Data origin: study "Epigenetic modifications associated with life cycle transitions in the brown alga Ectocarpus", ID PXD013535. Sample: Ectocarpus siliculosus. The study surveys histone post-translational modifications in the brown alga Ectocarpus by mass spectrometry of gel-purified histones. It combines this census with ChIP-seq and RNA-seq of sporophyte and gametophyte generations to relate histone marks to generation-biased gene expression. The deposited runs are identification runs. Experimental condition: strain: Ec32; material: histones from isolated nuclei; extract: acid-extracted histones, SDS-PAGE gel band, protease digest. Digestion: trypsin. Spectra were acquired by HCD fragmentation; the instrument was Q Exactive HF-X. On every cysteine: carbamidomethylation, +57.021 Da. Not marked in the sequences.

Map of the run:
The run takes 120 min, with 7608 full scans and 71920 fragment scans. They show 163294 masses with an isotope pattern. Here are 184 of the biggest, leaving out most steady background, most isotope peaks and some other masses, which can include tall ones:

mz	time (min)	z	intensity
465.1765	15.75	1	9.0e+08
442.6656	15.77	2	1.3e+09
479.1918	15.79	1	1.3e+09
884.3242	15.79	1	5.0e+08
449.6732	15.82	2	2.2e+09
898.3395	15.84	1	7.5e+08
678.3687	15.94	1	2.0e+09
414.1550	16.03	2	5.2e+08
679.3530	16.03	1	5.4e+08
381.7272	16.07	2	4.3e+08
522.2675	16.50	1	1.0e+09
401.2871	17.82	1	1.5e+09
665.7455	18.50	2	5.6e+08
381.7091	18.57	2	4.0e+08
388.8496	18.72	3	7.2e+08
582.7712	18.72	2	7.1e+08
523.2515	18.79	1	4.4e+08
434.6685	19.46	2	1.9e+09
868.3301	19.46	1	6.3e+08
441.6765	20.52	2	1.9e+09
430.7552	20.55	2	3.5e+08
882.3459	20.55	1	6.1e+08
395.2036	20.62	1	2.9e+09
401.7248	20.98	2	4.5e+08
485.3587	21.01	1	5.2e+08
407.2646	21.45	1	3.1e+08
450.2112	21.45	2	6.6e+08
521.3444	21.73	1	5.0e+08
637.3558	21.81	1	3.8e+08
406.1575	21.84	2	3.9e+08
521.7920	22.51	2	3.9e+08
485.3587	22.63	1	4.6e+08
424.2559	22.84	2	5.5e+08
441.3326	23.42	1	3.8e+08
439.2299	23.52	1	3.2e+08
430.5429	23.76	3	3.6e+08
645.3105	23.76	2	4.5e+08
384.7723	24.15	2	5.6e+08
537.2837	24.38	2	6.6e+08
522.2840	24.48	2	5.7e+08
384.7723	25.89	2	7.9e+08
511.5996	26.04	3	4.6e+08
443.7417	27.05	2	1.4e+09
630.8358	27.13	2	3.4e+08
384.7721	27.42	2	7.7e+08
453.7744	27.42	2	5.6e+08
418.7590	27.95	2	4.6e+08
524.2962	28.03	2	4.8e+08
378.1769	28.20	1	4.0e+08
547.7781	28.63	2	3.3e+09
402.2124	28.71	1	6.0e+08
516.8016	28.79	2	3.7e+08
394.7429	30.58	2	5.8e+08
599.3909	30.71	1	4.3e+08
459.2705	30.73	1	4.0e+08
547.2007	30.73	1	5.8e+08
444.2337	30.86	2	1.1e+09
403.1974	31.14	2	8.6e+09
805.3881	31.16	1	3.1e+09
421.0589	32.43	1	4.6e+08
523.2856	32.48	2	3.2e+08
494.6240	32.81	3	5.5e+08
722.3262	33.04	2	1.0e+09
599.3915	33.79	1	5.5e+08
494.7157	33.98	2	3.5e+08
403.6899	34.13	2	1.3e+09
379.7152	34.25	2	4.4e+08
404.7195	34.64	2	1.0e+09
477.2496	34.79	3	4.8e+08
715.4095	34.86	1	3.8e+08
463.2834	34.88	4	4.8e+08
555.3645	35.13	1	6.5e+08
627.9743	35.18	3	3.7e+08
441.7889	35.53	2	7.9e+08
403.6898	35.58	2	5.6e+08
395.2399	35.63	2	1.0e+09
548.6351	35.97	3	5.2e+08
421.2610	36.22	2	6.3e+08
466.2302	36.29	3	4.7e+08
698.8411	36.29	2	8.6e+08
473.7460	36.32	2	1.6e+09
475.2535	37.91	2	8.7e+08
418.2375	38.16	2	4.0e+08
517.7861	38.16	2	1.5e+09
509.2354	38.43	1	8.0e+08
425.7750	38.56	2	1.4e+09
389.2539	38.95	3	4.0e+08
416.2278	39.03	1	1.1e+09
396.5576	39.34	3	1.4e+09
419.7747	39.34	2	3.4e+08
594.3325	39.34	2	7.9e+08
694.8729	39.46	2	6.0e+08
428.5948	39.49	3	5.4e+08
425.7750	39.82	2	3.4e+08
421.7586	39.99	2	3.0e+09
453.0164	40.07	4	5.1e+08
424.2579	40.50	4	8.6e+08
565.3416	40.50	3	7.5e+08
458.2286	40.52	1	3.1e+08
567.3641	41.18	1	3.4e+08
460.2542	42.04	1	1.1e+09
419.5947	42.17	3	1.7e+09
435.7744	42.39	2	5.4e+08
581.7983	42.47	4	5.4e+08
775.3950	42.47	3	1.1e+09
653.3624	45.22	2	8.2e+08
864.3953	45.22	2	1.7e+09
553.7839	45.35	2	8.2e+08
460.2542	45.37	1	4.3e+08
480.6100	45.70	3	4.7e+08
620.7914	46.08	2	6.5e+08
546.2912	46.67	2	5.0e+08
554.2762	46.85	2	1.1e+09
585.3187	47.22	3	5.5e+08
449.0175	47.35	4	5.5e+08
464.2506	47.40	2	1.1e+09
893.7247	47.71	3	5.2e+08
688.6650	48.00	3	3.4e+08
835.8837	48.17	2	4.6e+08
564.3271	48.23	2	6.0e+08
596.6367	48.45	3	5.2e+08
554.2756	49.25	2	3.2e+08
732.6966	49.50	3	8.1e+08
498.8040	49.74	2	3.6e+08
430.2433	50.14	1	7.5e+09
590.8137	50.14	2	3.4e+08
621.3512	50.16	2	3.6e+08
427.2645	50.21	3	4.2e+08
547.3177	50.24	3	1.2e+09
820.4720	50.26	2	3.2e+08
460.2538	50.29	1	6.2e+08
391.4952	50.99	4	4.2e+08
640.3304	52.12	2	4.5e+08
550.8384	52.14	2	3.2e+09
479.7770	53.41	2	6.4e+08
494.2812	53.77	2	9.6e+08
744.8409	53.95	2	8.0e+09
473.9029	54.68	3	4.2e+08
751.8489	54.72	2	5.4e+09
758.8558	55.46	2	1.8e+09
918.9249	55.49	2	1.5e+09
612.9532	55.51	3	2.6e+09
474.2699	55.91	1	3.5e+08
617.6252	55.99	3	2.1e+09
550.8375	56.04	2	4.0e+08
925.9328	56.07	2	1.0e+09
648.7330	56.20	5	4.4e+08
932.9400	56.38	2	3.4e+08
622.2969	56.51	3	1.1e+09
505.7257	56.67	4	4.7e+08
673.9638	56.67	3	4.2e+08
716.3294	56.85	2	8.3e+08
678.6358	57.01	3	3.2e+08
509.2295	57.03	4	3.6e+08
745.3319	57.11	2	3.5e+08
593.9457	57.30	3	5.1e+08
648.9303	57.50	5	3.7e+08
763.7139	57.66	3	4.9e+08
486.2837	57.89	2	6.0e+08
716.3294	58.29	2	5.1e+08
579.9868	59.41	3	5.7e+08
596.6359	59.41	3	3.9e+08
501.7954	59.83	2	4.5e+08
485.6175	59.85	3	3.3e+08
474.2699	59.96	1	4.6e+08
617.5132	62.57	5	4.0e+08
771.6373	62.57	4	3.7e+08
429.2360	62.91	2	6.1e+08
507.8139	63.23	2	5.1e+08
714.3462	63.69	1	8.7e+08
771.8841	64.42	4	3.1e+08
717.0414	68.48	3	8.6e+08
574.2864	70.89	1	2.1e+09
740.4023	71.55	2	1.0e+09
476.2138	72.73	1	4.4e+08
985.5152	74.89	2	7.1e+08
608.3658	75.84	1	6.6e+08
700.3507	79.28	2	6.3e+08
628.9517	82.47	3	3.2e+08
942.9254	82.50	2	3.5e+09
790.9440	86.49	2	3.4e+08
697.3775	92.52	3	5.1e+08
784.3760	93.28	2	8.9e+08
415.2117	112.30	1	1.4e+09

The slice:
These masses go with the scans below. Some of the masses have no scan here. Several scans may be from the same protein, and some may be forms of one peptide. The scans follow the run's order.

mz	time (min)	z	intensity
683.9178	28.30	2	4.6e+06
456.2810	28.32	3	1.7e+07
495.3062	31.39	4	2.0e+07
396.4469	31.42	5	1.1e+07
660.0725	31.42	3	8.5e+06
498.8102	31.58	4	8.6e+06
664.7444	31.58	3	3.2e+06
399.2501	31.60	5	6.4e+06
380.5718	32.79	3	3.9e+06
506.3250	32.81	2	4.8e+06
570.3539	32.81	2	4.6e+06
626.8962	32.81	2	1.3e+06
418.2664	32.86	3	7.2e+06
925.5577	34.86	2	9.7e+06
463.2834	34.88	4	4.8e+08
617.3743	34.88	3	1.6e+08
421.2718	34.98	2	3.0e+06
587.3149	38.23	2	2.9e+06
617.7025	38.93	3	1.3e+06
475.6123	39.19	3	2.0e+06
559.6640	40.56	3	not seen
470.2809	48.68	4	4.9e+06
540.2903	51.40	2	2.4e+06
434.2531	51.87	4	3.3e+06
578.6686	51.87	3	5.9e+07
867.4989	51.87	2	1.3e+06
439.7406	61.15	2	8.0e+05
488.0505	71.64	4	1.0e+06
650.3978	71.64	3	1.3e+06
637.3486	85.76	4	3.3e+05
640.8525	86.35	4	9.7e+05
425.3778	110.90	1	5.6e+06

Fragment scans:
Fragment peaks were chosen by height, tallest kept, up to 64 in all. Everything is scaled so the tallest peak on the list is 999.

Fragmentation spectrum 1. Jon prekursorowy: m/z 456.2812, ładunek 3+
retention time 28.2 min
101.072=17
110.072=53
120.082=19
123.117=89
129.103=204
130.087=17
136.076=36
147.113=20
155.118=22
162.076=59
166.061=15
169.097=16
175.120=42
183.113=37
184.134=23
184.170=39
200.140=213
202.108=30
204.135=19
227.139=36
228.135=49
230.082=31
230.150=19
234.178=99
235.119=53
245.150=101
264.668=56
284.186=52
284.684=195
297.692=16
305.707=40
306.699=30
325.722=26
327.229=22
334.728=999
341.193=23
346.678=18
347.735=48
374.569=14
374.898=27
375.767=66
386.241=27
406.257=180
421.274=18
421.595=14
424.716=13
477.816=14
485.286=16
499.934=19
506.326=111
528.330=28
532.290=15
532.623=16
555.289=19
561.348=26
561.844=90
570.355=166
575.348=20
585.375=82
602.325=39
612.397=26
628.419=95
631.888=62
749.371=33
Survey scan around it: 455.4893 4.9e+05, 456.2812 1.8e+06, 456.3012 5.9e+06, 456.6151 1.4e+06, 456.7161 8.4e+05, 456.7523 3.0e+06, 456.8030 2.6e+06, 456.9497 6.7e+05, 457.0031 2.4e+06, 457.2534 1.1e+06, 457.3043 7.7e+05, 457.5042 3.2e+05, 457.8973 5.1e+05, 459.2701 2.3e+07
Identified fragments: 175.120 is y1 +R, 612.397 is y5, 306.699 is y5²⁺, 421.274 is y7²⁺ +TK, 477.816 is y8²⁺ +I, 506.326 is y9²⁺ +G, 570.355 is y10²⁺ +Q, 228.135 is b2 +NI, 561.348 is y10-H2O²⁺, 561.844 is y10-NH3²⁺, 200.140 is a2, 101.072 is imm(Q)
Candidate peptides:
* NIQGITKPAIRR | 0.99
Source protein: Histone H4 (Esi_0442_0011, D7G188)

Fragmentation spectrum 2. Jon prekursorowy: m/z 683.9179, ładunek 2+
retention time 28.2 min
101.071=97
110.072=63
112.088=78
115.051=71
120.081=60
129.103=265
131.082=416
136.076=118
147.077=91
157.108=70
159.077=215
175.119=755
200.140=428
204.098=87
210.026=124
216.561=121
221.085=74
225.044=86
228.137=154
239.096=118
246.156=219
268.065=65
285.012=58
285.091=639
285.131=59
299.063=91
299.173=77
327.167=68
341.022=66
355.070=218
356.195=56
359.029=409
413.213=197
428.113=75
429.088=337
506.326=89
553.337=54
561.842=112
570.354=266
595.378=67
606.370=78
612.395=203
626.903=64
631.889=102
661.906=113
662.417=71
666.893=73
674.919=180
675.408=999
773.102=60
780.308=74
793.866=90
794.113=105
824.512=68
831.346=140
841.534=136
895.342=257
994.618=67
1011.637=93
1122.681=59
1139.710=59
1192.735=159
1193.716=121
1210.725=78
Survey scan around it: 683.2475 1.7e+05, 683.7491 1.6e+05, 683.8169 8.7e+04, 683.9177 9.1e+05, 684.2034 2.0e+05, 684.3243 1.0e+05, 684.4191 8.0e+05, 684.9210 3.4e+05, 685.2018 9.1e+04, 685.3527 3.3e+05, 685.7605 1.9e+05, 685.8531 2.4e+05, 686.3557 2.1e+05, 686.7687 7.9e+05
The same neutral mass as scan 1, in a different charge state and at about the same time. The peaks in common include scan 1's b2, y1, y5, y9²⁺ and y10²⁺.
Identified fragments: 175.119 is y1 +R, 612.395 is y5, 841.534 is y7 +TK, 1011.637 is y9 +GI, 506.326 is y9²⁺, 1139.710 is y10 +Q, 570.354 is y10²⁺, 626.903 is y11²⁺ +I, 228.137 is b2 +NI, 356.195 is b3 +Q, 413.213 is b4 +G, 1192.735 is b11, 157.108 is y1-H2O, 595.378 is y5-NH3, 824.512 is y7-NH3, 994.618 is y9-NH3, 1122.681 is y10-NH3, 561.842 is y10-NH3²⁺, 200.140 is a2, 674.919 is parent-H2O²⁺, 675.408 is parent-NH3²⁺, 299.173 is int IQG, 101.071 is imm(Q), 112.088 is imm(R-NH3)
Candidate peptides:
* NIQGITKPAIRR | 0.99
Source protein: Histone H4 (Esi_0442_0011, D7G188)

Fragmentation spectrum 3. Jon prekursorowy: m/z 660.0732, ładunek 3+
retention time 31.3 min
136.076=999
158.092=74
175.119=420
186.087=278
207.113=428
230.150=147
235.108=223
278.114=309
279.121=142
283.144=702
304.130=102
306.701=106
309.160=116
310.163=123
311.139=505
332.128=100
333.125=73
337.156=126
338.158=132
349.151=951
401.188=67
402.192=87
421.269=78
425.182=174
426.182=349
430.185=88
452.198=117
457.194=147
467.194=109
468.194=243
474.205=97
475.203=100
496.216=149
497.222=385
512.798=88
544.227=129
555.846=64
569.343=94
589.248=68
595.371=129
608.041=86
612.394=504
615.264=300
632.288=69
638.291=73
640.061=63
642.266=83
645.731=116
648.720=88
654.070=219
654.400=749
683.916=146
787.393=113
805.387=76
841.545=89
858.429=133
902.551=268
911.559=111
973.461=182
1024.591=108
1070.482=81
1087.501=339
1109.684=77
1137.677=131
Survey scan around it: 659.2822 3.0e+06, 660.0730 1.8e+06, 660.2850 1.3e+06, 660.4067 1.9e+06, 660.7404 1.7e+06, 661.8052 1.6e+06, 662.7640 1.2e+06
Compared with scan 2, the neutral mass is about 611.38 Da heavier. Recurring here: scan 2's y1 and y7. Moved by the same mass: scan 2's b4 to 1024.591 (b9 here).
Identified fragments: 175.119 is y1 +R, 841.545 is y7, 421.269 is y7²⁺, 612.394 is b5, 306.701 is b5²⁺, 1024.591 is b9, 512.798 is b9²⁺, 1137.677 is b10 +I, 569.343 is b10²⁺, 683.916 is b12²⁺ +TK, 902.551 is b16²⁺, 158.092 is y1-NH3, 595.371 is y5-NH3, 1109.684 is a10, 654.070 is parent-H2O³⁺, 654.400 is parent-NH3³⁺
Candidate peptides:
* KVLRDNIQGITKPAIRR | 0.90
Source protein: Histone H4 (Esi_0442_0011, D7G188)

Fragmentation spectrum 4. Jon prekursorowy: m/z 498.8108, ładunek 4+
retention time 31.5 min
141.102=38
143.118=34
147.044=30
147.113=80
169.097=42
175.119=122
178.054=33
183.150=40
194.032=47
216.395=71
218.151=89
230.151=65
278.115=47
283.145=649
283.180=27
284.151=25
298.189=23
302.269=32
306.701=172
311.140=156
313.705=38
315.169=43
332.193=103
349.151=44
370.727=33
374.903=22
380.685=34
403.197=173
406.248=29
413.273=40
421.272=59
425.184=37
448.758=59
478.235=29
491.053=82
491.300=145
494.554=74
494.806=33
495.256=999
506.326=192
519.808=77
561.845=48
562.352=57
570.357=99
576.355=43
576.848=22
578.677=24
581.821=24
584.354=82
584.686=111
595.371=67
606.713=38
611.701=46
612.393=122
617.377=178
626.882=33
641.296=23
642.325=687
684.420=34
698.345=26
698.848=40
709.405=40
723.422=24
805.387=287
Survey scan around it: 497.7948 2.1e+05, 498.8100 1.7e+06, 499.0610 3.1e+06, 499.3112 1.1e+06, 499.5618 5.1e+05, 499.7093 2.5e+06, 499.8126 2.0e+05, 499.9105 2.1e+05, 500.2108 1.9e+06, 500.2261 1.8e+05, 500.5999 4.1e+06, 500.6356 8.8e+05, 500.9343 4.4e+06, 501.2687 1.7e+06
Compared with scan 3, this peptide measures about 14.02 Da heavier. Recurring here: scan 3's y1 and y7²⁺. Moved by the same mass, divided by the ion's charge: scan 3's b5²⁺ to 313.705, b9²⁺ to 519.808, b10²⁺ to 576.355.
Identified fragments: 175.119 is y1 +R, 612.393 is y5, 306.701 is y5²⁺, 421.272 is y7²⁺ +TK, 506.326 is y9²⁺ +GI, 570.357 is y10²⁺ +Q, 584.354 is y15³⁺, 617.377 is y16³⁺ +V, 313.705 is b5²⁺, 370.727 is b6²⁺ +N, 491.300 is b8²⁺ +IQ, 519.808 is b9²⁺ +G, 576.355 is b10²⁺ +I, 626.882 is b11²⁺ +T, 606.713 is b16³⁺, 595.371 is y5-NH3, 298.189 is y5-NH3²⁺, 561.845 is y10-NH3²⁺, 723.422 is b6-NH3, 494.554 is parent-NH3⁴⁺, 494.806 is parent-NH3⁴⁺ iso1, 584.686 is y15³⁺ iso1
Candidate peptides:
* K[Methyl]VLRDNIQGITKPAIRR | 0.75
* KVLR[Methyl]DNIQGITKPAIRR | 0.25
Source protein: Histone H4 (Esi_0442_0011, D7G188)

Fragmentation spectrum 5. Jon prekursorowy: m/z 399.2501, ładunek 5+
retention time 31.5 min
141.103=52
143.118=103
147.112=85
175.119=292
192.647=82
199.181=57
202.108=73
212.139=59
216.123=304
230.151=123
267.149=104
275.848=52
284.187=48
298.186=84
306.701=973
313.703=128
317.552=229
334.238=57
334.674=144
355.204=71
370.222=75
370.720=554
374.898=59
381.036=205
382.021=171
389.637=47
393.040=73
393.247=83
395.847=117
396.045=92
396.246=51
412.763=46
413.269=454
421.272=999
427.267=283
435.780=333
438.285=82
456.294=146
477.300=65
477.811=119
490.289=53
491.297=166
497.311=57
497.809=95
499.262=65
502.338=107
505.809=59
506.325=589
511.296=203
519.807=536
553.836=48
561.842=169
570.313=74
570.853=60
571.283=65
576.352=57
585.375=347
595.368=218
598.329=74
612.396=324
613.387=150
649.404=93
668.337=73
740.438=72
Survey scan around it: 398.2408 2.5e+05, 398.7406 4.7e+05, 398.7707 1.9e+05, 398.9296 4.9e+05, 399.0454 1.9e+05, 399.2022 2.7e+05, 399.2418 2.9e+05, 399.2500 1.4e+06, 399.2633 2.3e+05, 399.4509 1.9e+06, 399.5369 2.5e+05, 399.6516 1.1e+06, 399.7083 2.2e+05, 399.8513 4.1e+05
Against scan 3, the neutral mass is about 14.02 Da heavier. Recurring here: that scan's y1 and y7²⁺. Moved by the same mass, divided by the ion's charge: scan 3's b5²⁺ to 313.703, b9²⁺ to 519.807, b10²⁺ to 576.352.
Identified fragments: 175.119 is y1 +R, 612.396 is y5, 306.701 is y5²⁺, 421.272 is y7²⁺ +TK, 477.811 is y8²⁺ +I, 506.325 is y9²⁺ +G, 313.703 is b5²⁺, 740.438 is b6 +N, 427.267 is b7²⁺ +I, 491.297 is b8²⁺ +Q, 519.807 is b9²⁺ +G, 576.352 is b10²⁺ +I, 595.368 is y5-NH3, 298.186 is y5-NH3²⁺, 412.763 is y7-NH3²⁺, 497.809 is y9-NH3²⁺, 561.842 is y10-NH3²⁺, 511.296 is b9-NH3²⁺, 395.847 is parent-NH3⁵⁺, 212.139 is int TK-H2O, 230.151 is int TK, 438.285 is int PAIR, 499.262 is int LRDN, 396.045 is parent-NH3⁵⁺ iso1, 396.246 is parent-NH3⁵⁺ iso2
Candidate peptides:
* K[Methyl]VLRDNIQGITKPAIRR | 0.75
* KVLR[Methyl]DNIQGITKPAIRR | 0.25
Source protein: Histone H4 (Esi_0442_0011, D7G188)

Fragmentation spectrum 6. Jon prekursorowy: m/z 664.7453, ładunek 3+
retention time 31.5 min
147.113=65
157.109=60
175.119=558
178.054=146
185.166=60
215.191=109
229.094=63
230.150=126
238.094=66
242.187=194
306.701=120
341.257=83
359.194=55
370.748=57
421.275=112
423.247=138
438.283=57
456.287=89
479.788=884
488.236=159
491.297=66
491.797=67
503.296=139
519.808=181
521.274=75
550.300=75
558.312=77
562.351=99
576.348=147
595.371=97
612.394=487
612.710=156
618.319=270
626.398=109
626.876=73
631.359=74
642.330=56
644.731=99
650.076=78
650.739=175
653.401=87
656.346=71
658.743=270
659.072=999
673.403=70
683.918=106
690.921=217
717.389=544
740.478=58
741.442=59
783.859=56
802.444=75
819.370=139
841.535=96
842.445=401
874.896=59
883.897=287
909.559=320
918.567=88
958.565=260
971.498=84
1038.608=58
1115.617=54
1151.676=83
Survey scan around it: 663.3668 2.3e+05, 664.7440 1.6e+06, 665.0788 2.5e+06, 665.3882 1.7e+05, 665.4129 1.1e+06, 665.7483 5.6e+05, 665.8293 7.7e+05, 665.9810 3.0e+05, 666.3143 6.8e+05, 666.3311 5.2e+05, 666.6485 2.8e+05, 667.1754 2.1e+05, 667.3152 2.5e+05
Compared with scan 3, this peptide measures about 14.02 Da heavier. Shared peaks include scan 3's y1, y7 and y7²⁺. Moved by the same mass, divided by the ion's charge: that scan's b5 to 626.398, b9 to 1038.608, b9²⁺ to 519.808, b10²⁺ to 576.348, b12²⁺ to 690.921.
Identified fragments: 175.119 is y1 +R, 612.394 is y5, 306.701 is y5²⁺, 370.748 is y6²⁺ +K, 841.535 is y7 +T, 421.275 is y7²⁺, 683.918 is y12²⁺, 242.187 is b2 +K[Methyl]V, 626.398 is b5 +LRD, 491.297 is b8²⁺ +NIQ, 1038.608 is b9 +G, 519.808 is b9²⁺, 576.348 is b10²⁺ +I, 626.876 is b11²⁺ +T, 690.921 is b12²⁺ +K, 909.559 is b16²⁺, 157.109 is y1-H2O, 595.371 is y5-NH3, 658.743 is parent-H2O³⁺, 659.072 is parent-NH3³⁺, 230.150 is int TK, 438.283 is int PAIR, 491.797 is b8²⁺ iso1
Candidate peptides:
* K[Methyl]VLRDNIQGITKPAIRR | 0.50
* KVLR[Methyl]DNIQGITKPAIRR | 0.50
Source protein: Histone H4 (Esi_0442_0011, D7G188)
Further peaks fit a co-eluting peptide: VIGQKEAVSAVAR (2+, m/z 664.39): 503.296 is y5, 673.403 is y7, 802.444 is y8, 1115.617 is y11

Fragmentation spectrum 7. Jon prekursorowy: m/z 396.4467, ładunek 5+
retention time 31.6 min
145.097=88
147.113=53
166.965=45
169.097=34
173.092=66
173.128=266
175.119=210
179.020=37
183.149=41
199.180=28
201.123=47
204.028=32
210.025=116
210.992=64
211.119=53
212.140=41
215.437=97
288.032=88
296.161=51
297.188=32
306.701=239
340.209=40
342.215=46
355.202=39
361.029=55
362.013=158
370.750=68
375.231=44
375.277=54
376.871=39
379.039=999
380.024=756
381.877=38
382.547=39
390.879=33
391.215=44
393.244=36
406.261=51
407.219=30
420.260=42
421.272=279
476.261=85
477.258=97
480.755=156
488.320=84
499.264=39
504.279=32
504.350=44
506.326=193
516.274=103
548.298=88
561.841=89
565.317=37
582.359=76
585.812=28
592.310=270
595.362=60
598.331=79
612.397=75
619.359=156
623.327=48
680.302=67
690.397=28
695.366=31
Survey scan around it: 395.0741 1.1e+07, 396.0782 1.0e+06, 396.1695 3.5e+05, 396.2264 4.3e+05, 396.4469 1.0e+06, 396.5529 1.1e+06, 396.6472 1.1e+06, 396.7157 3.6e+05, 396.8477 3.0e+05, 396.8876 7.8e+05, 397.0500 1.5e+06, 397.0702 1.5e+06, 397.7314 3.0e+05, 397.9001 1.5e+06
The same neutral mass as scan 3, in a different charge state and at about the same time. Shared peaks include that scan's b5²⁺, y1 and y7²⁺.
Identified fragments: 175.119 is y1 +R, 612.397 is y5, 370.750 is y6²⁺ +K, 421.272 is y7²⁺ +T, 506.326 is y9²⁺ +GI, 306.701 is b5²⁺, 420.260 is b7²⁺ +NI, 561.841 is y10-NH3²⁺, 595.362 is b5-NH3, 355.202 is b6-NH3²⁺, 499.264 is int LRDN
Candidate peptides:
* KVLRDNIQGITKPAIRR | 0.90
Source protein: Histone H4 (Esi_0442_0011, D7G188)

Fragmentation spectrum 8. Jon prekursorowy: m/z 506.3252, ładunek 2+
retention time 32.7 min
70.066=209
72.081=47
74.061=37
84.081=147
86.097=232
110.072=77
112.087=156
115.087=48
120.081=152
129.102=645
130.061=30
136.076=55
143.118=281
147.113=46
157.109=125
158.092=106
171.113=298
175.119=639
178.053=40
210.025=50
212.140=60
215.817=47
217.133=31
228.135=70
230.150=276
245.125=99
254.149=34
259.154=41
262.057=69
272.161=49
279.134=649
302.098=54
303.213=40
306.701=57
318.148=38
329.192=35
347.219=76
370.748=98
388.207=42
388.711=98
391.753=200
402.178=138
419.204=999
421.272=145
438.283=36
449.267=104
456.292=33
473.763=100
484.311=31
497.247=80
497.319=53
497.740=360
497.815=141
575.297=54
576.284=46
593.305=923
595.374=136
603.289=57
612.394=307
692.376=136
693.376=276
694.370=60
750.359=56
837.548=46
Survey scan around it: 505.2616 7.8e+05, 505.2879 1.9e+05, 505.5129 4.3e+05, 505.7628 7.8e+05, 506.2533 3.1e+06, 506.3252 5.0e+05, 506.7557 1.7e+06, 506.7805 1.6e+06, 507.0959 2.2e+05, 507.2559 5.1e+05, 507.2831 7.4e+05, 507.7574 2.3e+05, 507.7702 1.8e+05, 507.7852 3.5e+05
Against scan 1, the neutral mass is about 355.19 Da lighter. Recurring here: that scan's y1, y5, y5²⁺ and y7²⁺.
Identified fragments: 175.119 is y1 +R, 612.394 is y5, 306.701 is y5²⁺, 370.748 is y6²⁺ +K, 421.272 is y7²⁺ +T, 171.113 is b2 +GI, 272.161 is b3 +T, 157.109 is y1-H2O, 158.092 is y1-NH3, 254.149 is b3-H2O, 143.118 is a2, 497.319 is parent-H2O²⁺, 497.815 is parent-NH3²⁺, 438.283 is int PAIR, 70.066 is imm(P), 74.061 is imm(T), 84.081 is imm(K-NH3), 86.097 is imm(L/I), 112.087 is imm(R-NH3)
Candidate peptides:
* GITKPAIRR | 0.95
Source protein: Histone H4 (Esi_0442_0011, D7G188)

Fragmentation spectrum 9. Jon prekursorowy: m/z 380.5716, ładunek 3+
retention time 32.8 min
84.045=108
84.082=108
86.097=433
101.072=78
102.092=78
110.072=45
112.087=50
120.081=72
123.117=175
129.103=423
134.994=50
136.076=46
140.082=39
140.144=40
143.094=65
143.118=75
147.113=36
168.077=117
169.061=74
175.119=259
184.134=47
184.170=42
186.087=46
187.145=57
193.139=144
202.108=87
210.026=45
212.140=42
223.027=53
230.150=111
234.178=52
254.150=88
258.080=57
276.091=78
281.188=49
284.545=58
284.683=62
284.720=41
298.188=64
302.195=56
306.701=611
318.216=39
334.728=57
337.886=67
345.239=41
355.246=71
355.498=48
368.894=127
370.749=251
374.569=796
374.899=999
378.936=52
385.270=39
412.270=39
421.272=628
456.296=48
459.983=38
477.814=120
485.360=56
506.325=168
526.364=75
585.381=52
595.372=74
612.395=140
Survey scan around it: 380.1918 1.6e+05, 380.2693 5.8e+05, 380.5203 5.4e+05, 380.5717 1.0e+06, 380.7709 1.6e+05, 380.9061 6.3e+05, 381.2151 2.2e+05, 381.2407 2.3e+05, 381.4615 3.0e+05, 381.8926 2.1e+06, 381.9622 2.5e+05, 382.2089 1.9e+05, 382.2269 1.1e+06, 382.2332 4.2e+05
Relative to scan 8, this peptide measures about 128.06 Da heavier. The two peak together, so the shorter may have broken off the longer in the ion source. The peaks in common include scan 8's y1, y5, y5²⁺, y6²⁺ and y7²⁺.
Identified fragments: 175.119 is y1 +R, 612.395 is y5, 306.701 is y5²⁺, 370.749 is y6²⁺ +K, 421.272 is y7²⁺ +T, 477.814 is y8²⁺ +I, 506.325 is y9²⁺ +G, 337.886 is y9³⁺, 186.087 is b2 +QG, 595.372 is y5-NH3, 298.188 is y5-NH3²⁺, 412.270 is y7-H2O²⁺, 168.077 is b2-H2O, 169.061 is b2-NH3, 101.072 is a1, 374.569 is parent-H2O³⁺, 374.899 is parent-NH3³⁺, 212.140 is int TK-H2O, 230.150 is int TK, 84.045 is imm(Q-NH3), 84.082 is imm(K-NH3), 86.097 is imm(L/I), 112.087 is imm(R-NH3)
Candidate peptides:
* QGITKPAIRR | 0.99
Source protein: Histone H4 (Esi_0442_0011, D7G188)

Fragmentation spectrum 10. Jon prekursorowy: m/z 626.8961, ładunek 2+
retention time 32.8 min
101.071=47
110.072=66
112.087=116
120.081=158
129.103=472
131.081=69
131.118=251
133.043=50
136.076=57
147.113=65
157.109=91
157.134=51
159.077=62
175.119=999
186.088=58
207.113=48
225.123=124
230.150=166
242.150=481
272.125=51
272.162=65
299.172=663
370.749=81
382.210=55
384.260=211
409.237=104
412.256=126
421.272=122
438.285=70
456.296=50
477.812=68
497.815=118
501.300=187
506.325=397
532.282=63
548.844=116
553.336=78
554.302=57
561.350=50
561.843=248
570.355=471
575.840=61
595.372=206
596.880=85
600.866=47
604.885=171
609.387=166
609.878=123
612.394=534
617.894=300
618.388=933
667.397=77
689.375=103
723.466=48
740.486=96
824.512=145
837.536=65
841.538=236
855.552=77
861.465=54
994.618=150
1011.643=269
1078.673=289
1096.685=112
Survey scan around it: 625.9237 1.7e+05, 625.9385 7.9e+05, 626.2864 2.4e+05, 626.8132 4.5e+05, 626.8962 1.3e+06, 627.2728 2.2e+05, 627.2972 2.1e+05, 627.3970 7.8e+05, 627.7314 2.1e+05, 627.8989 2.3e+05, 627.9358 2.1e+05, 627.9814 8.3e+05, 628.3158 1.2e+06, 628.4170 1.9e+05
Relative to scan 9, the neutral mass is about 113.08 Da heavier. The two peak together, so the shorter may have broken off the longer in the ion source. The peaks in common include that scan's y1, y5, y6²⁺, y7²⁺, y8²⁺ and y9²⁺. Moved by the same mass: that scan's b2 to 299.172 (b3 here).
Identified fragments: 175.119 is y1 +R, 612.394 is y5, 740.486 is y6 +K, 370.749 is y6²⁺, 841.538 is y7 +T, 421.272 is y7²⁺, 477.812 is y8²⁺ +I, 1011.643 is y9 +G, 506.325 is y9²⁺, 570.355 is y10²⁺ +Q, 242.150 is b2 +IQ, 299.172 is b3 +G, 412.256 is b4 +I, 1078.673 is b10, 157.109 is y1-H2O, 595.372 is y5-NH3, 723.466 is y6-NH3, 824.512 is y7-NH3, 994.618 is y9-NH3, 497.815 is y9-NH3²⁺, 561.350 is y10-H2O²⁺, 561.843 is y10-NH3²⁺, 225.123 is b2-NH3, 384.260 is a4, 617.894 is parent-H2O²⁺, 618.388 is parent-NH3²⁺, 186.088 is int QG, 230.150 is int TK, 272.162 is int GIT, 438.285 is int PAIR, 101.071 is imm(Q), 112.087 is imm(R-NH3)
Candidate peptides:
* IQGITKPAIRR | 0.99
Source protein: Histone H4 (Esi_0442_0011, D7G188)

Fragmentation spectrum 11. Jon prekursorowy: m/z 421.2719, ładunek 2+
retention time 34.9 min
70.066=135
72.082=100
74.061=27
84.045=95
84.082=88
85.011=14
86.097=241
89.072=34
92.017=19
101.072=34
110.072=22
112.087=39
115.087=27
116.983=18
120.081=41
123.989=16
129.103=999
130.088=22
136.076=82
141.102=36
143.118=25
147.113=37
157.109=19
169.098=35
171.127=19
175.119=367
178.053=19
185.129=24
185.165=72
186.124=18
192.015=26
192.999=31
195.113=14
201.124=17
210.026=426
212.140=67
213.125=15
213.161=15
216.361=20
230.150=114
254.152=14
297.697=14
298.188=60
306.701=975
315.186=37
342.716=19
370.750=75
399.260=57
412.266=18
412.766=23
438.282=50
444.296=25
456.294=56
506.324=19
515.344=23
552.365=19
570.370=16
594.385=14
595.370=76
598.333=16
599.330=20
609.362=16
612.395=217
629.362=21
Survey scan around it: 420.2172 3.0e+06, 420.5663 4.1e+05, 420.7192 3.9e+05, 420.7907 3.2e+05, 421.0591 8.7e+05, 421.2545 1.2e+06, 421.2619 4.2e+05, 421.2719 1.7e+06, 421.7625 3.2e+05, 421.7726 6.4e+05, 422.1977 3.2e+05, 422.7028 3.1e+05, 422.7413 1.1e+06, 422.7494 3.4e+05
Relative to scan 8, the neutral mass is about 170.11 Da lighter. The peaks in common include scan 8's y1, y5, y5²⁺ and y6²⁺.
Identified fragments: 175.119 is y1 +R, 515.344 is y4 +AIR, 612.395 is y5 +P, 306.701 is y5²⁺, 370.750 is y6²⁺ +K, 230.150 is b2 +TK, 157.109 is y1-H2O, 595.370 is y5-NH3, 298.188 is y5-NH3²⁺, 212.140 is b2-H2O, 213.125 is b2-NH3, 74.061 is a1, 412.266 is parent-H2O²⁺, 141.102 is int PA-CO, 169.098 is int PA, 185.129 is int AI, 438.282 is int PAIR, 70.066 is imm(P), 84.082 is imm(K-NH3), 86.097 is imm(L/I), 112.087 is imm(R-NH3)
Candidate peptides:
* TKPAIRR | 0.98
Source protein: Histone H4 (Esi_0442_0011, D7G188)

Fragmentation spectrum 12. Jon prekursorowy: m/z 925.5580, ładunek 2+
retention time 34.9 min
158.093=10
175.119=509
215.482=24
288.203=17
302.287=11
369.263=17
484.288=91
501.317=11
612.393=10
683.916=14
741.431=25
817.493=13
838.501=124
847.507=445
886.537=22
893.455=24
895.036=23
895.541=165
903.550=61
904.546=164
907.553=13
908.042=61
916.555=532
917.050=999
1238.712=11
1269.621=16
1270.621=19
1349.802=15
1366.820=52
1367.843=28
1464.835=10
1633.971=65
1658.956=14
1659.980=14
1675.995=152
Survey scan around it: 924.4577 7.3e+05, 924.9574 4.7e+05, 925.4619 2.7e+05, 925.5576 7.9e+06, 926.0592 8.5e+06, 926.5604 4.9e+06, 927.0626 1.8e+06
Compared with scan 3, this peptide measures about 128.10 Da lighter. Recurring here: scan 3's y1. Moved by the same mass, divided by the ion's charge: scan 3's b5 to 484.288 (b4 here), b16²⁺ to 838.501 (b15²⁺ here).
Identified fragments: 175.119 is y1 +R, 612.393 is y5, 1366.820 is y12, 683.916 is y12²⁺, 741.431 is y13²⁺ +D, 369.263 is b3 +VLR, 484.288 is b4 +D, 1238.712 is b11, 1675.995 is b15, 838.501 is b15²⁺, 158.093 is y1-NH3, 1349.802 is y12-NH3, 1464.835 is y13-NH3, 1658.956 is b15-NH3, 916.555 is parent-H2O²⁺, 917.050 is parent-NH3²⁺
Candidate peptides:
* VLRDNIQGITKPAIRR | 0.90
Source protein: Histone H4 (Esi_0442_0011, D7G188)

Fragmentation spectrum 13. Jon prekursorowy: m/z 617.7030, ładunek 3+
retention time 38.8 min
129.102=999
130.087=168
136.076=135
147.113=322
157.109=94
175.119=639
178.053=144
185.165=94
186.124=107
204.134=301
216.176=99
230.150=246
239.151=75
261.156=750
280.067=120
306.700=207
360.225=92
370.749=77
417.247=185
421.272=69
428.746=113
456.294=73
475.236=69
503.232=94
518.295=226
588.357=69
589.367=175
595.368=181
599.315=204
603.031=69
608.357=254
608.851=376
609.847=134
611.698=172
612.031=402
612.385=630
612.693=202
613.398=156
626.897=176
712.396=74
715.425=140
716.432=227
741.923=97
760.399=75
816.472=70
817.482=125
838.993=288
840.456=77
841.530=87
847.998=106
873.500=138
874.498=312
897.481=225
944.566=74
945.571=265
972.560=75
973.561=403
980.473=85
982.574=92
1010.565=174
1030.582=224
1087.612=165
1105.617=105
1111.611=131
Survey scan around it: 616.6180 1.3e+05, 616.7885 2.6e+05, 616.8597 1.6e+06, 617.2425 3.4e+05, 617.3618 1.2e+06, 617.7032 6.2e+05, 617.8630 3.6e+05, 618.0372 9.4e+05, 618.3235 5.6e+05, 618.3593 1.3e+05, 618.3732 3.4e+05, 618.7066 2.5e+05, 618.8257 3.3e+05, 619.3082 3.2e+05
Compared with scan 12, the neutral mass is about 0.99 Da heavier. Shared peaks include that scan's y1. Moved by the same mass, divided by the ion's charge: that scan's b15²⁺ to 838.993, y13²⁺ to 741.923.
Identified fragments: 175.119 is y1 +R, 306.700 is y5²⁺, 370.749 is y6²⁺ +K, 841.530 is y7 +T, 421.272 is y7²⁺, 626.897 is y11²⁺, 741.923 is y13²⁺ +DN[Deamidated], 599.315 is b5, 712.396 is b6 +I, 840.456 is b7 +Q, 897.481 is b8 +G, 1010.565 is b9 +I, 1111.611 is b10 +T, 838.993 is b15²⁺, 157.109 is y1-H2O, 595.368 is y5-NH3, 185.165 is a2, 982.574 is a9, 611.698 is parent-H2O³⁺, 612.031 is parent-NH3³⁺
Candidate peptides:
* VLRDN[Deamidated]IQGITKPAIRR | 0.98
Source protein: Histone H4 (Esi_0442_0011, D7G188)

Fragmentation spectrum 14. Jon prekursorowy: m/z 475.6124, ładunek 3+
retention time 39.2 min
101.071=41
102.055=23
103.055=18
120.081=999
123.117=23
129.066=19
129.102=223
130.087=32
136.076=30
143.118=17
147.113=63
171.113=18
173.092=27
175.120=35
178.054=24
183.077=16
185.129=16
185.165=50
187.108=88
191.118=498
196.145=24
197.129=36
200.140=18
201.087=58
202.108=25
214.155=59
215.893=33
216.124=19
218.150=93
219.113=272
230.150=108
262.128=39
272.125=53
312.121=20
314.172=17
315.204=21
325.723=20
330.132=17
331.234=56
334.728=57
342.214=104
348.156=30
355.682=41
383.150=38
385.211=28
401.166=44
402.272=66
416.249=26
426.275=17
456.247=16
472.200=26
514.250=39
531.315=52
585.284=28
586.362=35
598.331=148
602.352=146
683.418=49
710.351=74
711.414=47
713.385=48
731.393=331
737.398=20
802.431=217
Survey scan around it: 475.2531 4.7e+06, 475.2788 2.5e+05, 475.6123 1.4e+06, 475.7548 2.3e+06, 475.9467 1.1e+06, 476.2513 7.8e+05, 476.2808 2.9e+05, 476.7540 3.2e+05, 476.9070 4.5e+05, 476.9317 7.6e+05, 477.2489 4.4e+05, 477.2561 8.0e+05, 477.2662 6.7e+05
Identified fragments: 187.108 is y2 +PA, 315.204 is y3 +K, 416.249 is y4 +T, 586.362 is y6 +GI, 598.331 is b5, 711.414 is b6 +I, 185.165 is a2, 683.418 is a6, 101.071 is imm(Q)
Candidate peptides:
* VLRDNIQGITKPA | 0.85
Source protein: Histone H4 (Esi_0442_0011, D7G188)

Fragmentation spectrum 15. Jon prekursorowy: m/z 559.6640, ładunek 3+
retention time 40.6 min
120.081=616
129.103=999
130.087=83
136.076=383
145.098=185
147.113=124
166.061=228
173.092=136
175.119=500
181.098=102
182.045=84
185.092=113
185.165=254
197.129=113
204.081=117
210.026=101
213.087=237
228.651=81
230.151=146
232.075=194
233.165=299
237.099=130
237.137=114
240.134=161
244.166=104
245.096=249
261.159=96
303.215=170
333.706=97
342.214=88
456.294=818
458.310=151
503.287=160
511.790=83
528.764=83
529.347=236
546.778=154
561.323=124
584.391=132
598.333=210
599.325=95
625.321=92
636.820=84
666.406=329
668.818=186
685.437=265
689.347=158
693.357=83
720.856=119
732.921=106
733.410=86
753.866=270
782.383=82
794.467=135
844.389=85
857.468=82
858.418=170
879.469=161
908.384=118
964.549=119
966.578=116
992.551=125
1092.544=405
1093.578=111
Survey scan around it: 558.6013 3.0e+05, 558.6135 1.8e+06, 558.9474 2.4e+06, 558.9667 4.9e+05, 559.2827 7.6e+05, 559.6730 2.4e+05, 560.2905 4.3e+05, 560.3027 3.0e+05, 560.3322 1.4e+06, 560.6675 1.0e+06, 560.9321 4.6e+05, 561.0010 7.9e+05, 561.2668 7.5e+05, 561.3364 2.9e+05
Identified fragments: 175.119 is y1 +R, 456.294 is y4 +PAI, 228.651 is y4²⁺, 584.391 is y5 +K, 685.437 is y6 +T, 966.578 is y9 +Q[Ammonia-loss]GI, 732.921 is y13²⁺, 598.333 is b5, 879.469 is b8 +IQ[Ammonia-loss]G, 992.551 is b9 +I, 342.214 is y3-NH3, 185.165 is a2
Candidate peptides:
* VLRDNIQ[Ammonia-loss]GITKPAIR | 0.60
* VLRDN[Ammonia-loss]IQGITKPAIR | 0.15
Source protein: Histone H4 (Esi_0442_0011, D7G188), if the peptide is right

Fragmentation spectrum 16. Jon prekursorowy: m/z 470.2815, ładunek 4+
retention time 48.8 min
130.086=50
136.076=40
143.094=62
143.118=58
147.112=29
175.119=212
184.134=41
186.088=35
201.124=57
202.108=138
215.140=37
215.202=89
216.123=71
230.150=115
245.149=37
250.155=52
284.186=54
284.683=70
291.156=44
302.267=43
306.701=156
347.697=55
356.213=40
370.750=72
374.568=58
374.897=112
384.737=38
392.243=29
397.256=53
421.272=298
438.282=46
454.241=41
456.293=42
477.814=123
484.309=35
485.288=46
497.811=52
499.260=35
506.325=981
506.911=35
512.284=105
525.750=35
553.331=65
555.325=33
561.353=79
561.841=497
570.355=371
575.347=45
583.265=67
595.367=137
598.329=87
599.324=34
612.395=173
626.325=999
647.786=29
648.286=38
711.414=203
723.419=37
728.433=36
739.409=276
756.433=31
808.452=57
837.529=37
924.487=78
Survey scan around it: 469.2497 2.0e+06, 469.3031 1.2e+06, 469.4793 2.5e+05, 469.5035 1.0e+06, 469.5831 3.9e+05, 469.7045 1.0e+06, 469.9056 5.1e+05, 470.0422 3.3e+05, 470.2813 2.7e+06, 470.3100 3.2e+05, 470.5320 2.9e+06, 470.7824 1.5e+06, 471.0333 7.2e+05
Compared with scan 12, this peptide measures about 28.00 Da heavier. Recurring here: scan 12's y1 and y5. Moved by the same mass: scan 12's b3 to 397.256, b4 to 512.284.
Identified fragments: 175.119 is y1 +R, 612.395 is y5, 306.701 is y5²⁺, 370.750 is y6²⁺ +K, 421.272 is y7²⁺ +T, 477.814 is y8²⁺ +I, 506.325 is y9²⁺ +G, 570.355 is y10²⁺ +Q, 397.256 is b3 +[Formyl]-VLR, 512.284 is b4 +D, 626.325 is b5 +N, 739.409 is b6 +I, 924.487 is b8 +QG, 595.367 is y5-NH3, 497.811 is y9-NH3²⁺, 561.353 is y10-H2O²⁺, 561.841 is y10-NH3²⁺, 598.329 is a5, 711.414 is a6, 186.088 is int QG, 215.140 is int IT, 230.150 is int TK, 438.282 is int PAIR, 499.260 is int LRDN
Candidate peptides:
* [Formyl]-VLRDNIQGITKPAIRR | 0.85
Source protein: Histone H4 (Esi_0442_0011, D7G188)

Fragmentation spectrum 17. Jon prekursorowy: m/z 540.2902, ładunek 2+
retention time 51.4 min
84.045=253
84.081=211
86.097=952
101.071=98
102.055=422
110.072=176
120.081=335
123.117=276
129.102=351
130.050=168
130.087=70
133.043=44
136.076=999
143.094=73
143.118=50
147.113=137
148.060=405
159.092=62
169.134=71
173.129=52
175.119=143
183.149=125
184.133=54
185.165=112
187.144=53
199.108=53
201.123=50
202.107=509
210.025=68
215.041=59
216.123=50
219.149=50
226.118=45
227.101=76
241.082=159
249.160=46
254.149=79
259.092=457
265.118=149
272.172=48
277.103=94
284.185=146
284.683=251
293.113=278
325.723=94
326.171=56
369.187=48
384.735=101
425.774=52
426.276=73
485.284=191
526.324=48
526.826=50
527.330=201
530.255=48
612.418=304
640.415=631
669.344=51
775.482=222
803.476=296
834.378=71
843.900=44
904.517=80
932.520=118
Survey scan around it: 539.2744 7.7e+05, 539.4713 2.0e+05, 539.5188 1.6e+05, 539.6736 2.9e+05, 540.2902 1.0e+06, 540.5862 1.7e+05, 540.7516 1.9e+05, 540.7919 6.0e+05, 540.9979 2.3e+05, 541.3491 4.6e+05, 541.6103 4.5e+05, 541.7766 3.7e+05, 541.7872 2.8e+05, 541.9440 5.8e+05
Identified fragments: 148.060 is y1 +E, 277.103 is y2 +E, 527.330 is b5, 640.415 is b6 +I, 803.476 is b7 +Y, 932.520 is b8 +E, 130.050 is y1-H2O, 259.092 is y2-H2O, 612.418 is a6, 775.482 is a7, 84.045 is imm(E-H2O), 86.097 is imm(L/I), 102.055 is imm(E), 136.076 is imm(Y)
Candidate peptides:
* RISGLIYEE | 0.95
Source protein: Histone H4 (Esi_0442_0011, D7G188)

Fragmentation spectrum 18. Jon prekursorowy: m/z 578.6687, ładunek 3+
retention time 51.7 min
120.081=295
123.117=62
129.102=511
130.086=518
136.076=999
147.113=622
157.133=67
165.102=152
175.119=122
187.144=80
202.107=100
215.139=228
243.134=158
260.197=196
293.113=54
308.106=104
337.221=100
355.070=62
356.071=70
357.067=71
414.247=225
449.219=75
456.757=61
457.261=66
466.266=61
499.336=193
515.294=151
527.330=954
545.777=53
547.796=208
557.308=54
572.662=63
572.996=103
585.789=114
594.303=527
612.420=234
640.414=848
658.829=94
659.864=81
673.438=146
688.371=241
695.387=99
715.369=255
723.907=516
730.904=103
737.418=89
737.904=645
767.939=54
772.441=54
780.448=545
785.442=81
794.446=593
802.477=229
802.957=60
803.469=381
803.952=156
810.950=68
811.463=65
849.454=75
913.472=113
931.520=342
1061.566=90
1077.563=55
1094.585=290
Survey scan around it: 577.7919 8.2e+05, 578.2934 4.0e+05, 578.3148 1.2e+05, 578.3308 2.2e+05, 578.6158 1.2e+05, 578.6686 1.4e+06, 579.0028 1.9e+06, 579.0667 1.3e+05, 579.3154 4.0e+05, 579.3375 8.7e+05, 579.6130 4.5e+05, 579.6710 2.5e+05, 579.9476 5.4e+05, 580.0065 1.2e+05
Compared with scan 17, the neutral mass is about 654.42 Da heavier. Shared peaks include that scan's b5 and b6. Moved by the same mass: scan 17's y1 to 802.477 (y7 here), y2 to 931.520 (y8 here).
Identified fragments: 147.113 is y1 +K, 260.197 is y2 +L, 673.438 is y6, 337.221 is y6²⁺, 802.477 is y7 +E, 931.520 is y8 +E, 466.266 is y8²⁺, 1094.585 is y9 +Y, 547.796 is y9²⁺, 414.247 is b4, 527.330 is b5 +L, 640.414 is b6 +I, 1061.566 is b9 +YEE, 659.864 is b11²⁺ +TR, 688.371 is b12²⁺ +G, 737.904 is b13²⁺ +V, 794.446 is b14²⁺ +L, 129.102 is y1-H2O, 130.086 is y1-NH3, 457.261 is y8-H2O²⁺, 1077.563 is y9-NH3, 723.907 is y13-H2O²⁺, 780.448 is y14-H2O²⁺, 499.336 is a5, 612.420 is a6, 572.662 is parent-H2O³⁺, 572.996 is parent-NH3³⁺, 293.113 is int YE, 136.076 is imm(Y)
Candidate peptides:
* RISGLIYEETRGVLK | 0.99
Source protein: Histone H4 (Esi_0442_0011, D7G188)

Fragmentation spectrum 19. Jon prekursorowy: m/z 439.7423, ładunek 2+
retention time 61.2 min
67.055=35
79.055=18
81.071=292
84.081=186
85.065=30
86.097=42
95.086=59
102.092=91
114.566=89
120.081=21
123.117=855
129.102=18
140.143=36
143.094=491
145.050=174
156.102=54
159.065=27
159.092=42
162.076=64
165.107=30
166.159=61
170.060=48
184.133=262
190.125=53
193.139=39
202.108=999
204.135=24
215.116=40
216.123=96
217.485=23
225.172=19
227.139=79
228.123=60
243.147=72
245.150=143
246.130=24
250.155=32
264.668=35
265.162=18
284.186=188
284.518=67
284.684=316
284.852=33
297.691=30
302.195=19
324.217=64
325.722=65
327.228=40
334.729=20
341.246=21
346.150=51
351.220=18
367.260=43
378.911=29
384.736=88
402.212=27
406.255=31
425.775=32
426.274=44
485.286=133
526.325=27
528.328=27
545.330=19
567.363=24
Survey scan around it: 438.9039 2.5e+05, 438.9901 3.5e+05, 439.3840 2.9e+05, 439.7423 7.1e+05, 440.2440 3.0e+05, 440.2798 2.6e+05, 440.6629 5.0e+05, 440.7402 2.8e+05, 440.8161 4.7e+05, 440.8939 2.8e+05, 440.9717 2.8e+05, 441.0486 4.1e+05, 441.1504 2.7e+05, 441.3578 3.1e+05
Identified fragments: no assignments
Candidate peptides: no confident match

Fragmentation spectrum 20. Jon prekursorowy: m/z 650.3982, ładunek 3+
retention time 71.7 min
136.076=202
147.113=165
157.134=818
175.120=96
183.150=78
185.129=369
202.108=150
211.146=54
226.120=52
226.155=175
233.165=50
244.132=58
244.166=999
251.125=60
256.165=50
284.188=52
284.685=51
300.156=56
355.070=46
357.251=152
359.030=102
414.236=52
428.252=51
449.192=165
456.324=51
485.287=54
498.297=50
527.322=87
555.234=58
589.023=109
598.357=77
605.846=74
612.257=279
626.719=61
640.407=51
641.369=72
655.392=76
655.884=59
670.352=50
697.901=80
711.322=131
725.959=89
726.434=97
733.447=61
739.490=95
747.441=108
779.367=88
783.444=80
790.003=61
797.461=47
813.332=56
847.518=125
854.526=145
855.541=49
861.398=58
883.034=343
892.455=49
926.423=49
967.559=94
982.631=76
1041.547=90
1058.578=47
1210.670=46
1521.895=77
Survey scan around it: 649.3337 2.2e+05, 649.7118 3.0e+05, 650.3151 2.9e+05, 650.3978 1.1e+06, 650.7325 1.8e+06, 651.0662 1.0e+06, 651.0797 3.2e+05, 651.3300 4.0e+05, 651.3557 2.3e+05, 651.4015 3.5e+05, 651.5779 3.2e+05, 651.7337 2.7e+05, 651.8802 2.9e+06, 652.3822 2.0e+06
Identified fragments: 147.113 is y1 +K, 244.166 is y2 +P, 357.251 is y3 +L, 456.324 is y4 +V, 854.526 is y8, 982.631 is y9 +K, 725.959 is y13²⁺, 790.003 is y14²⁺ +K, 847.518 is y15²⁺ +D, 883.034 is y16²⁺ +A, 589.023 is y16³⁺, 626.719 is y17³⁺ +I, 185.129 is b2 +AI, 256.165 is b3 +A, 598.357 is b6 +DKV, 967.559 is b9 +QQL, 1210.670 is b11 +KD, 605.846 is b11²⁺, 641.369 is b12²⁺ +A, 697.901 is b13²⁺ +L, 747.441 is b14²⁺ +V, 226.155 is y2-H2O, 157.134 is a2, 183.150 is int LP-CO, 211.146 is int LP, 300.156 is int IAD, 414.236 is int ADKV, 428.252 is int IADK
Candidate peptides:
* AIADKVQQLKDALVVLPK | 0.99
Source protein: Mitogen-activated protein kinase (MAPK, D8LNS7)

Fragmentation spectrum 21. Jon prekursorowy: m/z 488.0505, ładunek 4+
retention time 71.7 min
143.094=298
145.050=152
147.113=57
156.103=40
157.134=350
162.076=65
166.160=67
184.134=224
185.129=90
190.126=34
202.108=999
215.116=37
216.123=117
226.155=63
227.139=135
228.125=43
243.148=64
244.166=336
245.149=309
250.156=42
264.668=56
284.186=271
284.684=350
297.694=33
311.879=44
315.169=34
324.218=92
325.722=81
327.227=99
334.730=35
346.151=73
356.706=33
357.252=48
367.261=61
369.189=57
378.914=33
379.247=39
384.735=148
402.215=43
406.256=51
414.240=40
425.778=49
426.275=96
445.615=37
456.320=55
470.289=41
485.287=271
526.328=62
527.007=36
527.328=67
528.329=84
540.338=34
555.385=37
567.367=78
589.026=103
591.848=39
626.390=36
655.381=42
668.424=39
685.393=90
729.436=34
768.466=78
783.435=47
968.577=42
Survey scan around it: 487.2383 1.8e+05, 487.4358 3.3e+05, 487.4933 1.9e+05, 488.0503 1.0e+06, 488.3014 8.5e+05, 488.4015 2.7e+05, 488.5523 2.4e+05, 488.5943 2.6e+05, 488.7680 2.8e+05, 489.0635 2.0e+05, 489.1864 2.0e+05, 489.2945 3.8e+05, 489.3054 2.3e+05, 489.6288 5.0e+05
The same neutral mass as scan 20, at another charge and at about the same time. Recurring here: scan 20's b2, y1, y2, y3, y4 and y16³⁺.
Identified fragments: 147.113 is y1 +K, 244.166 is y2 +P, 357.252 is y3 +L, 456.320 is y4 +V, 555.385 is y5 +V, 527.007 is y14³⁺, 589.026 is y16³⁺ +AD, 470.289 is y17⁴⁺ +I, 185.129 is b2 +AI, 226.155 is y2-H2O, 227.139 is y2-NH3, 157.134 is a2
Candidate peptides:
* AIADKVQQLKDALVVLPK | 0.90
Source protein: Mitogen-activated protein kinase (MAPK, D8LNS7)

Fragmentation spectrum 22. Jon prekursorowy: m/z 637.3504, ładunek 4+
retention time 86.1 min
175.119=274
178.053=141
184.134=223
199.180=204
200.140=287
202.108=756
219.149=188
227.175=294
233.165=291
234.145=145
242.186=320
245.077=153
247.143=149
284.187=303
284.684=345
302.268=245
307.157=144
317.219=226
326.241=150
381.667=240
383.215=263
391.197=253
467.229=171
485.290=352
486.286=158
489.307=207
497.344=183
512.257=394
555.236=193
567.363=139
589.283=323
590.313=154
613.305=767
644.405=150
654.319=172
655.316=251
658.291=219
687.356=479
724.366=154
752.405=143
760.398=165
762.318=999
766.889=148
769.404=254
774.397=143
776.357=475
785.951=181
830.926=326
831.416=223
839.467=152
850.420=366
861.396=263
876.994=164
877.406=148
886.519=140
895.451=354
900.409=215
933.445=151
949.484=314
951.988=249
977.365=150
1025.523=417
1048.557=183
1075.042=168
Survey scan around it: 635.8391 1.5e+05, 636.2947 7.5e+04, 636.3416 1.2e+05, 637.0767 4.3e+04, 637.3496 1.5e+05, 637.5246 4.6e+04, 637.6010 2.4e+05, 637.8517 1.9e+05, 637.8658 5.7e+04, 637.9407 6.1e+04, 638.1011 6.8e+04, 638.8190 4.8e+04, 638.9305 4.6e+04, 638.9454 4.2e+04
Identified fragments: 175.119 is y1 +R, 383.215 is y3 +HA, 512.257 is y4 +E, 613.305 is y5 +T, 307.157 is y5²⁺, 776.357 is y6 +Y, 877.406 is y7 +T, 724.366 is y12²⁺, 830.926 is y14²⁺ +NV, 895.451 is y15²⁺ +E, 951.988 is y16²⁺ +L, 1025.523 is y17²⁺ +F, 1075.042 is y18²⁺ +V, 497.344 is b5, 644.405 is b6 +F, 785.951 is b14²⁺, 876.994 is b16-H2O²⁺, 242.186 is a3
Candidate peptides:
* GVLKVFLENVIRDSVTYTEHAR | 0.99
Source protein: Histone H4 (Esi_0442_0011, D7G188)

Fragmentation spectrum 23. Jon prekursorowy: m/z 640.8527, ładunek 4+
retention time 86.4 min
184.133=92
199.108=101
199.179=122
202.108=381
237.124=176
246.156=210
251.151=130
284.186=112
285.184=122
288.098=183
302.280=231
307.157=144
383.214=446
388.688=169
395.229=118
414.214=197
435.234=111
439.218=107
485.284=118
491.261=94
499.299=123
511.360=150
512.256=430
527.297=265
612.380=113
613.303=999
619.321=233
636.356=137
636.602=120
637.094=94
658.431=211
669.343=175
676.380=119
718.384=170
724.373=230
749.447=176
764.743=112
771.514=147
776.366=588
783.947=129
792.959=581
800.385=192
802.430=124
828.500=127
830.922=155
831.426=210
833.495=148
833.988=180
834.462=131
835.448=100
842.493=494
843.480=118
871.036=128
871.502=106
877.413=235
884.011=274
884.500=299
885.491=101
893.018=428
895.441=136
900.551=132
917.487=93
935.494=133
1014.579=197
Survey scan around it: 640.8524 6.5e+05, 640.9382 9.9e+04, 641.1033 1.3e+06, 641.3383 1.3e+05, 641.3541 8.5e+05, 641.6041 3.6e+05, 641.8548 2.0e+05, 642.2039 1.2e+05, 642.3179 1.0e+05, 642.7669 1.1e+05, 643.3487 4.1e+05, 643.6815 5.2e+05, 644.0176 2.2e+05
Compared with scan 22, this peptide measures about 14.01 Da heavier. Recurring here: that scan's y4, y5, y5²⁺, y6, y7, y12²⁺, y14²⁺ and y15²⁺. Shifted by that mass, divided by the ion's charge: scan 22's b5 to 511.360, b14²⁺ to 792.959.
Identified fragments: 246.156 is y2 +AR, 383.214 is y3 +H, 512.256 is y4 +E, 613.303 is y5 +T, 307.157 is y5²⁺, 776.366 is y6 +Y, 388.688 is y6²⁺, 877.413 is y7 +T, 439.218 is y7²⁺, 724.373 is y12²⁺, 830.922 is y14²⁺ +NV, 895.441 is y15²⁺ +E, 511.360 is b5, 658.431 is b6 +F, 771.514 is b7 +L, 900.551 is b8 +E, 749.447 is b13²⁺, 792.959 is b14²⁺ +S, 842.493 is b15²⁺ +V, 893.018 is b16²⁺ +T, 783.947 is b14-H2O²⁺, 833.495 is b15-H2O²⁺, 833.988 is b15-NH3²⁺, 884.011 is b16-H2O²⁺, 884.500 is b16-NH3²⁺, 636.356 is parent-H2O⁴⁺, 636.602 is parent-NH3⁴⁺, 831.426 is y14²⁺ iso1
Candidate peptides:
* GVLK[Methyl]VFLENVIRDSVTYTEHAR | 0.99
Source protein: Histone H4 (Esi_0442_0011, D7G188)

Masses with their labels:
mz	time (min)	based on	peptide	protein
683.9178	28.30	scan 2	NIQGITKPAIRR	Histone H4 (D7G188)
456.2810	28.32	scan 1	NIQGITKPAIRR	Histone H4 (D7G188)
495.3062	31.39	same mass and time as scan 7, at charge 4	KVLRDNIQGITKPAIRR	Histone H4 (D7G188)
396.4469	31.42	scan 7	KVLRDNIQGITKPAIRR	Histone H4 (D7G188)
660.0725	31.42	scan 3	KVLRDNIQGITKPAIRR	Histone H4 (D7G188)
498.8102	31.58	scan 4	K[Methyl]VLRDNIQGITKPAIRR (site uncertain)	Histone H4 (D7G188)
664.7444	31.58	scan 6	K[Methyl]VLRDNIQGITKPAIRR (site uncertain)	Histone H4 (D7G188)
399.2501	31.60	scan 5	K[Methyl]VLRDNIQGITKPAIRR (site uncertain)	Histone H4 (D7G188)
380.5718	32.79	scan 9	QGITKPAIRR	Histone H4 (D7G188)
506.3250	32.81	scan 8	GITKPAIRR	Histone H4 (D7G188)
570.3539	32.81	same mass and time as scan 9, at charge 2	QGITKPAIRR	Histone H4 (D7G188)
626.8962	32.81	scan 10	IQGITKPAIRR	Histone H4 (D7G188)
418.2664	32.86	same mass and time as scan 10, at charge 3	IQGITKPAIRR	Histone H4 (D7G188)
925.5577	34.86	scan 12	VLRDNIQGITKPAIRR	Histone H4 (D7G188)
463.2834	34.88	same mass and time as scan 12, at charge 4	VLRDNIQGITKPAIRR	Histone H4 (D7G188)
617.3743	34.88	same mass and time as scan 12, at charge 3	VLRDNIQGITKPAIRR	Histone H4 (D7G188)
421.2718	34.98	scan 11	TKPAIRR	Histone H4 (D7G188)
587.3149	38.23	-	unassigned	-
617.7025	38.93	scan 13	VLRDN[Deamidated]IQGITKPAIRR	Histone H4 (D7G188)
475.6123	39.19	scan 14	VLRDNIQGITKPA	Histone H4 (D7G188)
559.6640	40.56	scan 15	VLRDNIQ[Ammonia-loss]GITKPAIR (uncertain)	Histone H4 (D7G188), if the peptide is right
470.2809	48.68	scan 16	[Formyl]-VLRDNIQGITKPAIRR	Histone H4 (D7G188)
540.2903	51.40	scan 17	RISGLIYEE	Histone H4 (D7G188)
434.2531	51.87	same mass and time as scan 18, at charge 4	RISGLIYEETRGVLK	Histone H4 (D7G188)
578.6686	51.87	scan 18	RISGLIYEETRGVLK	Histone H4 (D7G188)
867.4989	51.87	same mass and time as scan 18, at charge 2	RISGLIYEETRGVLK	Histone H4 (D7G188)
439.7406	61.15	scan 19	unassigned	-
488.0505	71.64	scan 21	AIADKVQQLKDALVVLPK	MAPK
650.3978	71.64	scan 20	AIADKVQQLKDALVVLPK	MAPK
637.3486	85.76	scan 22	GVLKVFLENVIRDSVTYTEHAR	Histone H4 (D7G188)
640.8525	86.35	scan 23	GVLK[Methyl]VFLENVIRDSVTYTEHAR	Histone H4 (D7G188)
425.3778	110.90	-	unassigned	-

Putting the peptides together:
- Scans 1, 2, 3, 4, 5, 6, 7, 8, 9, 10, 11, 12, 13, 14, 16, 17, 18, 22 and 23: 11 peptides of Histone H4 (Esi_0442_0011, D7G188). These scans cover residues 24-40 and 49-81 of its 106 residues. Scan 15 may belong here too.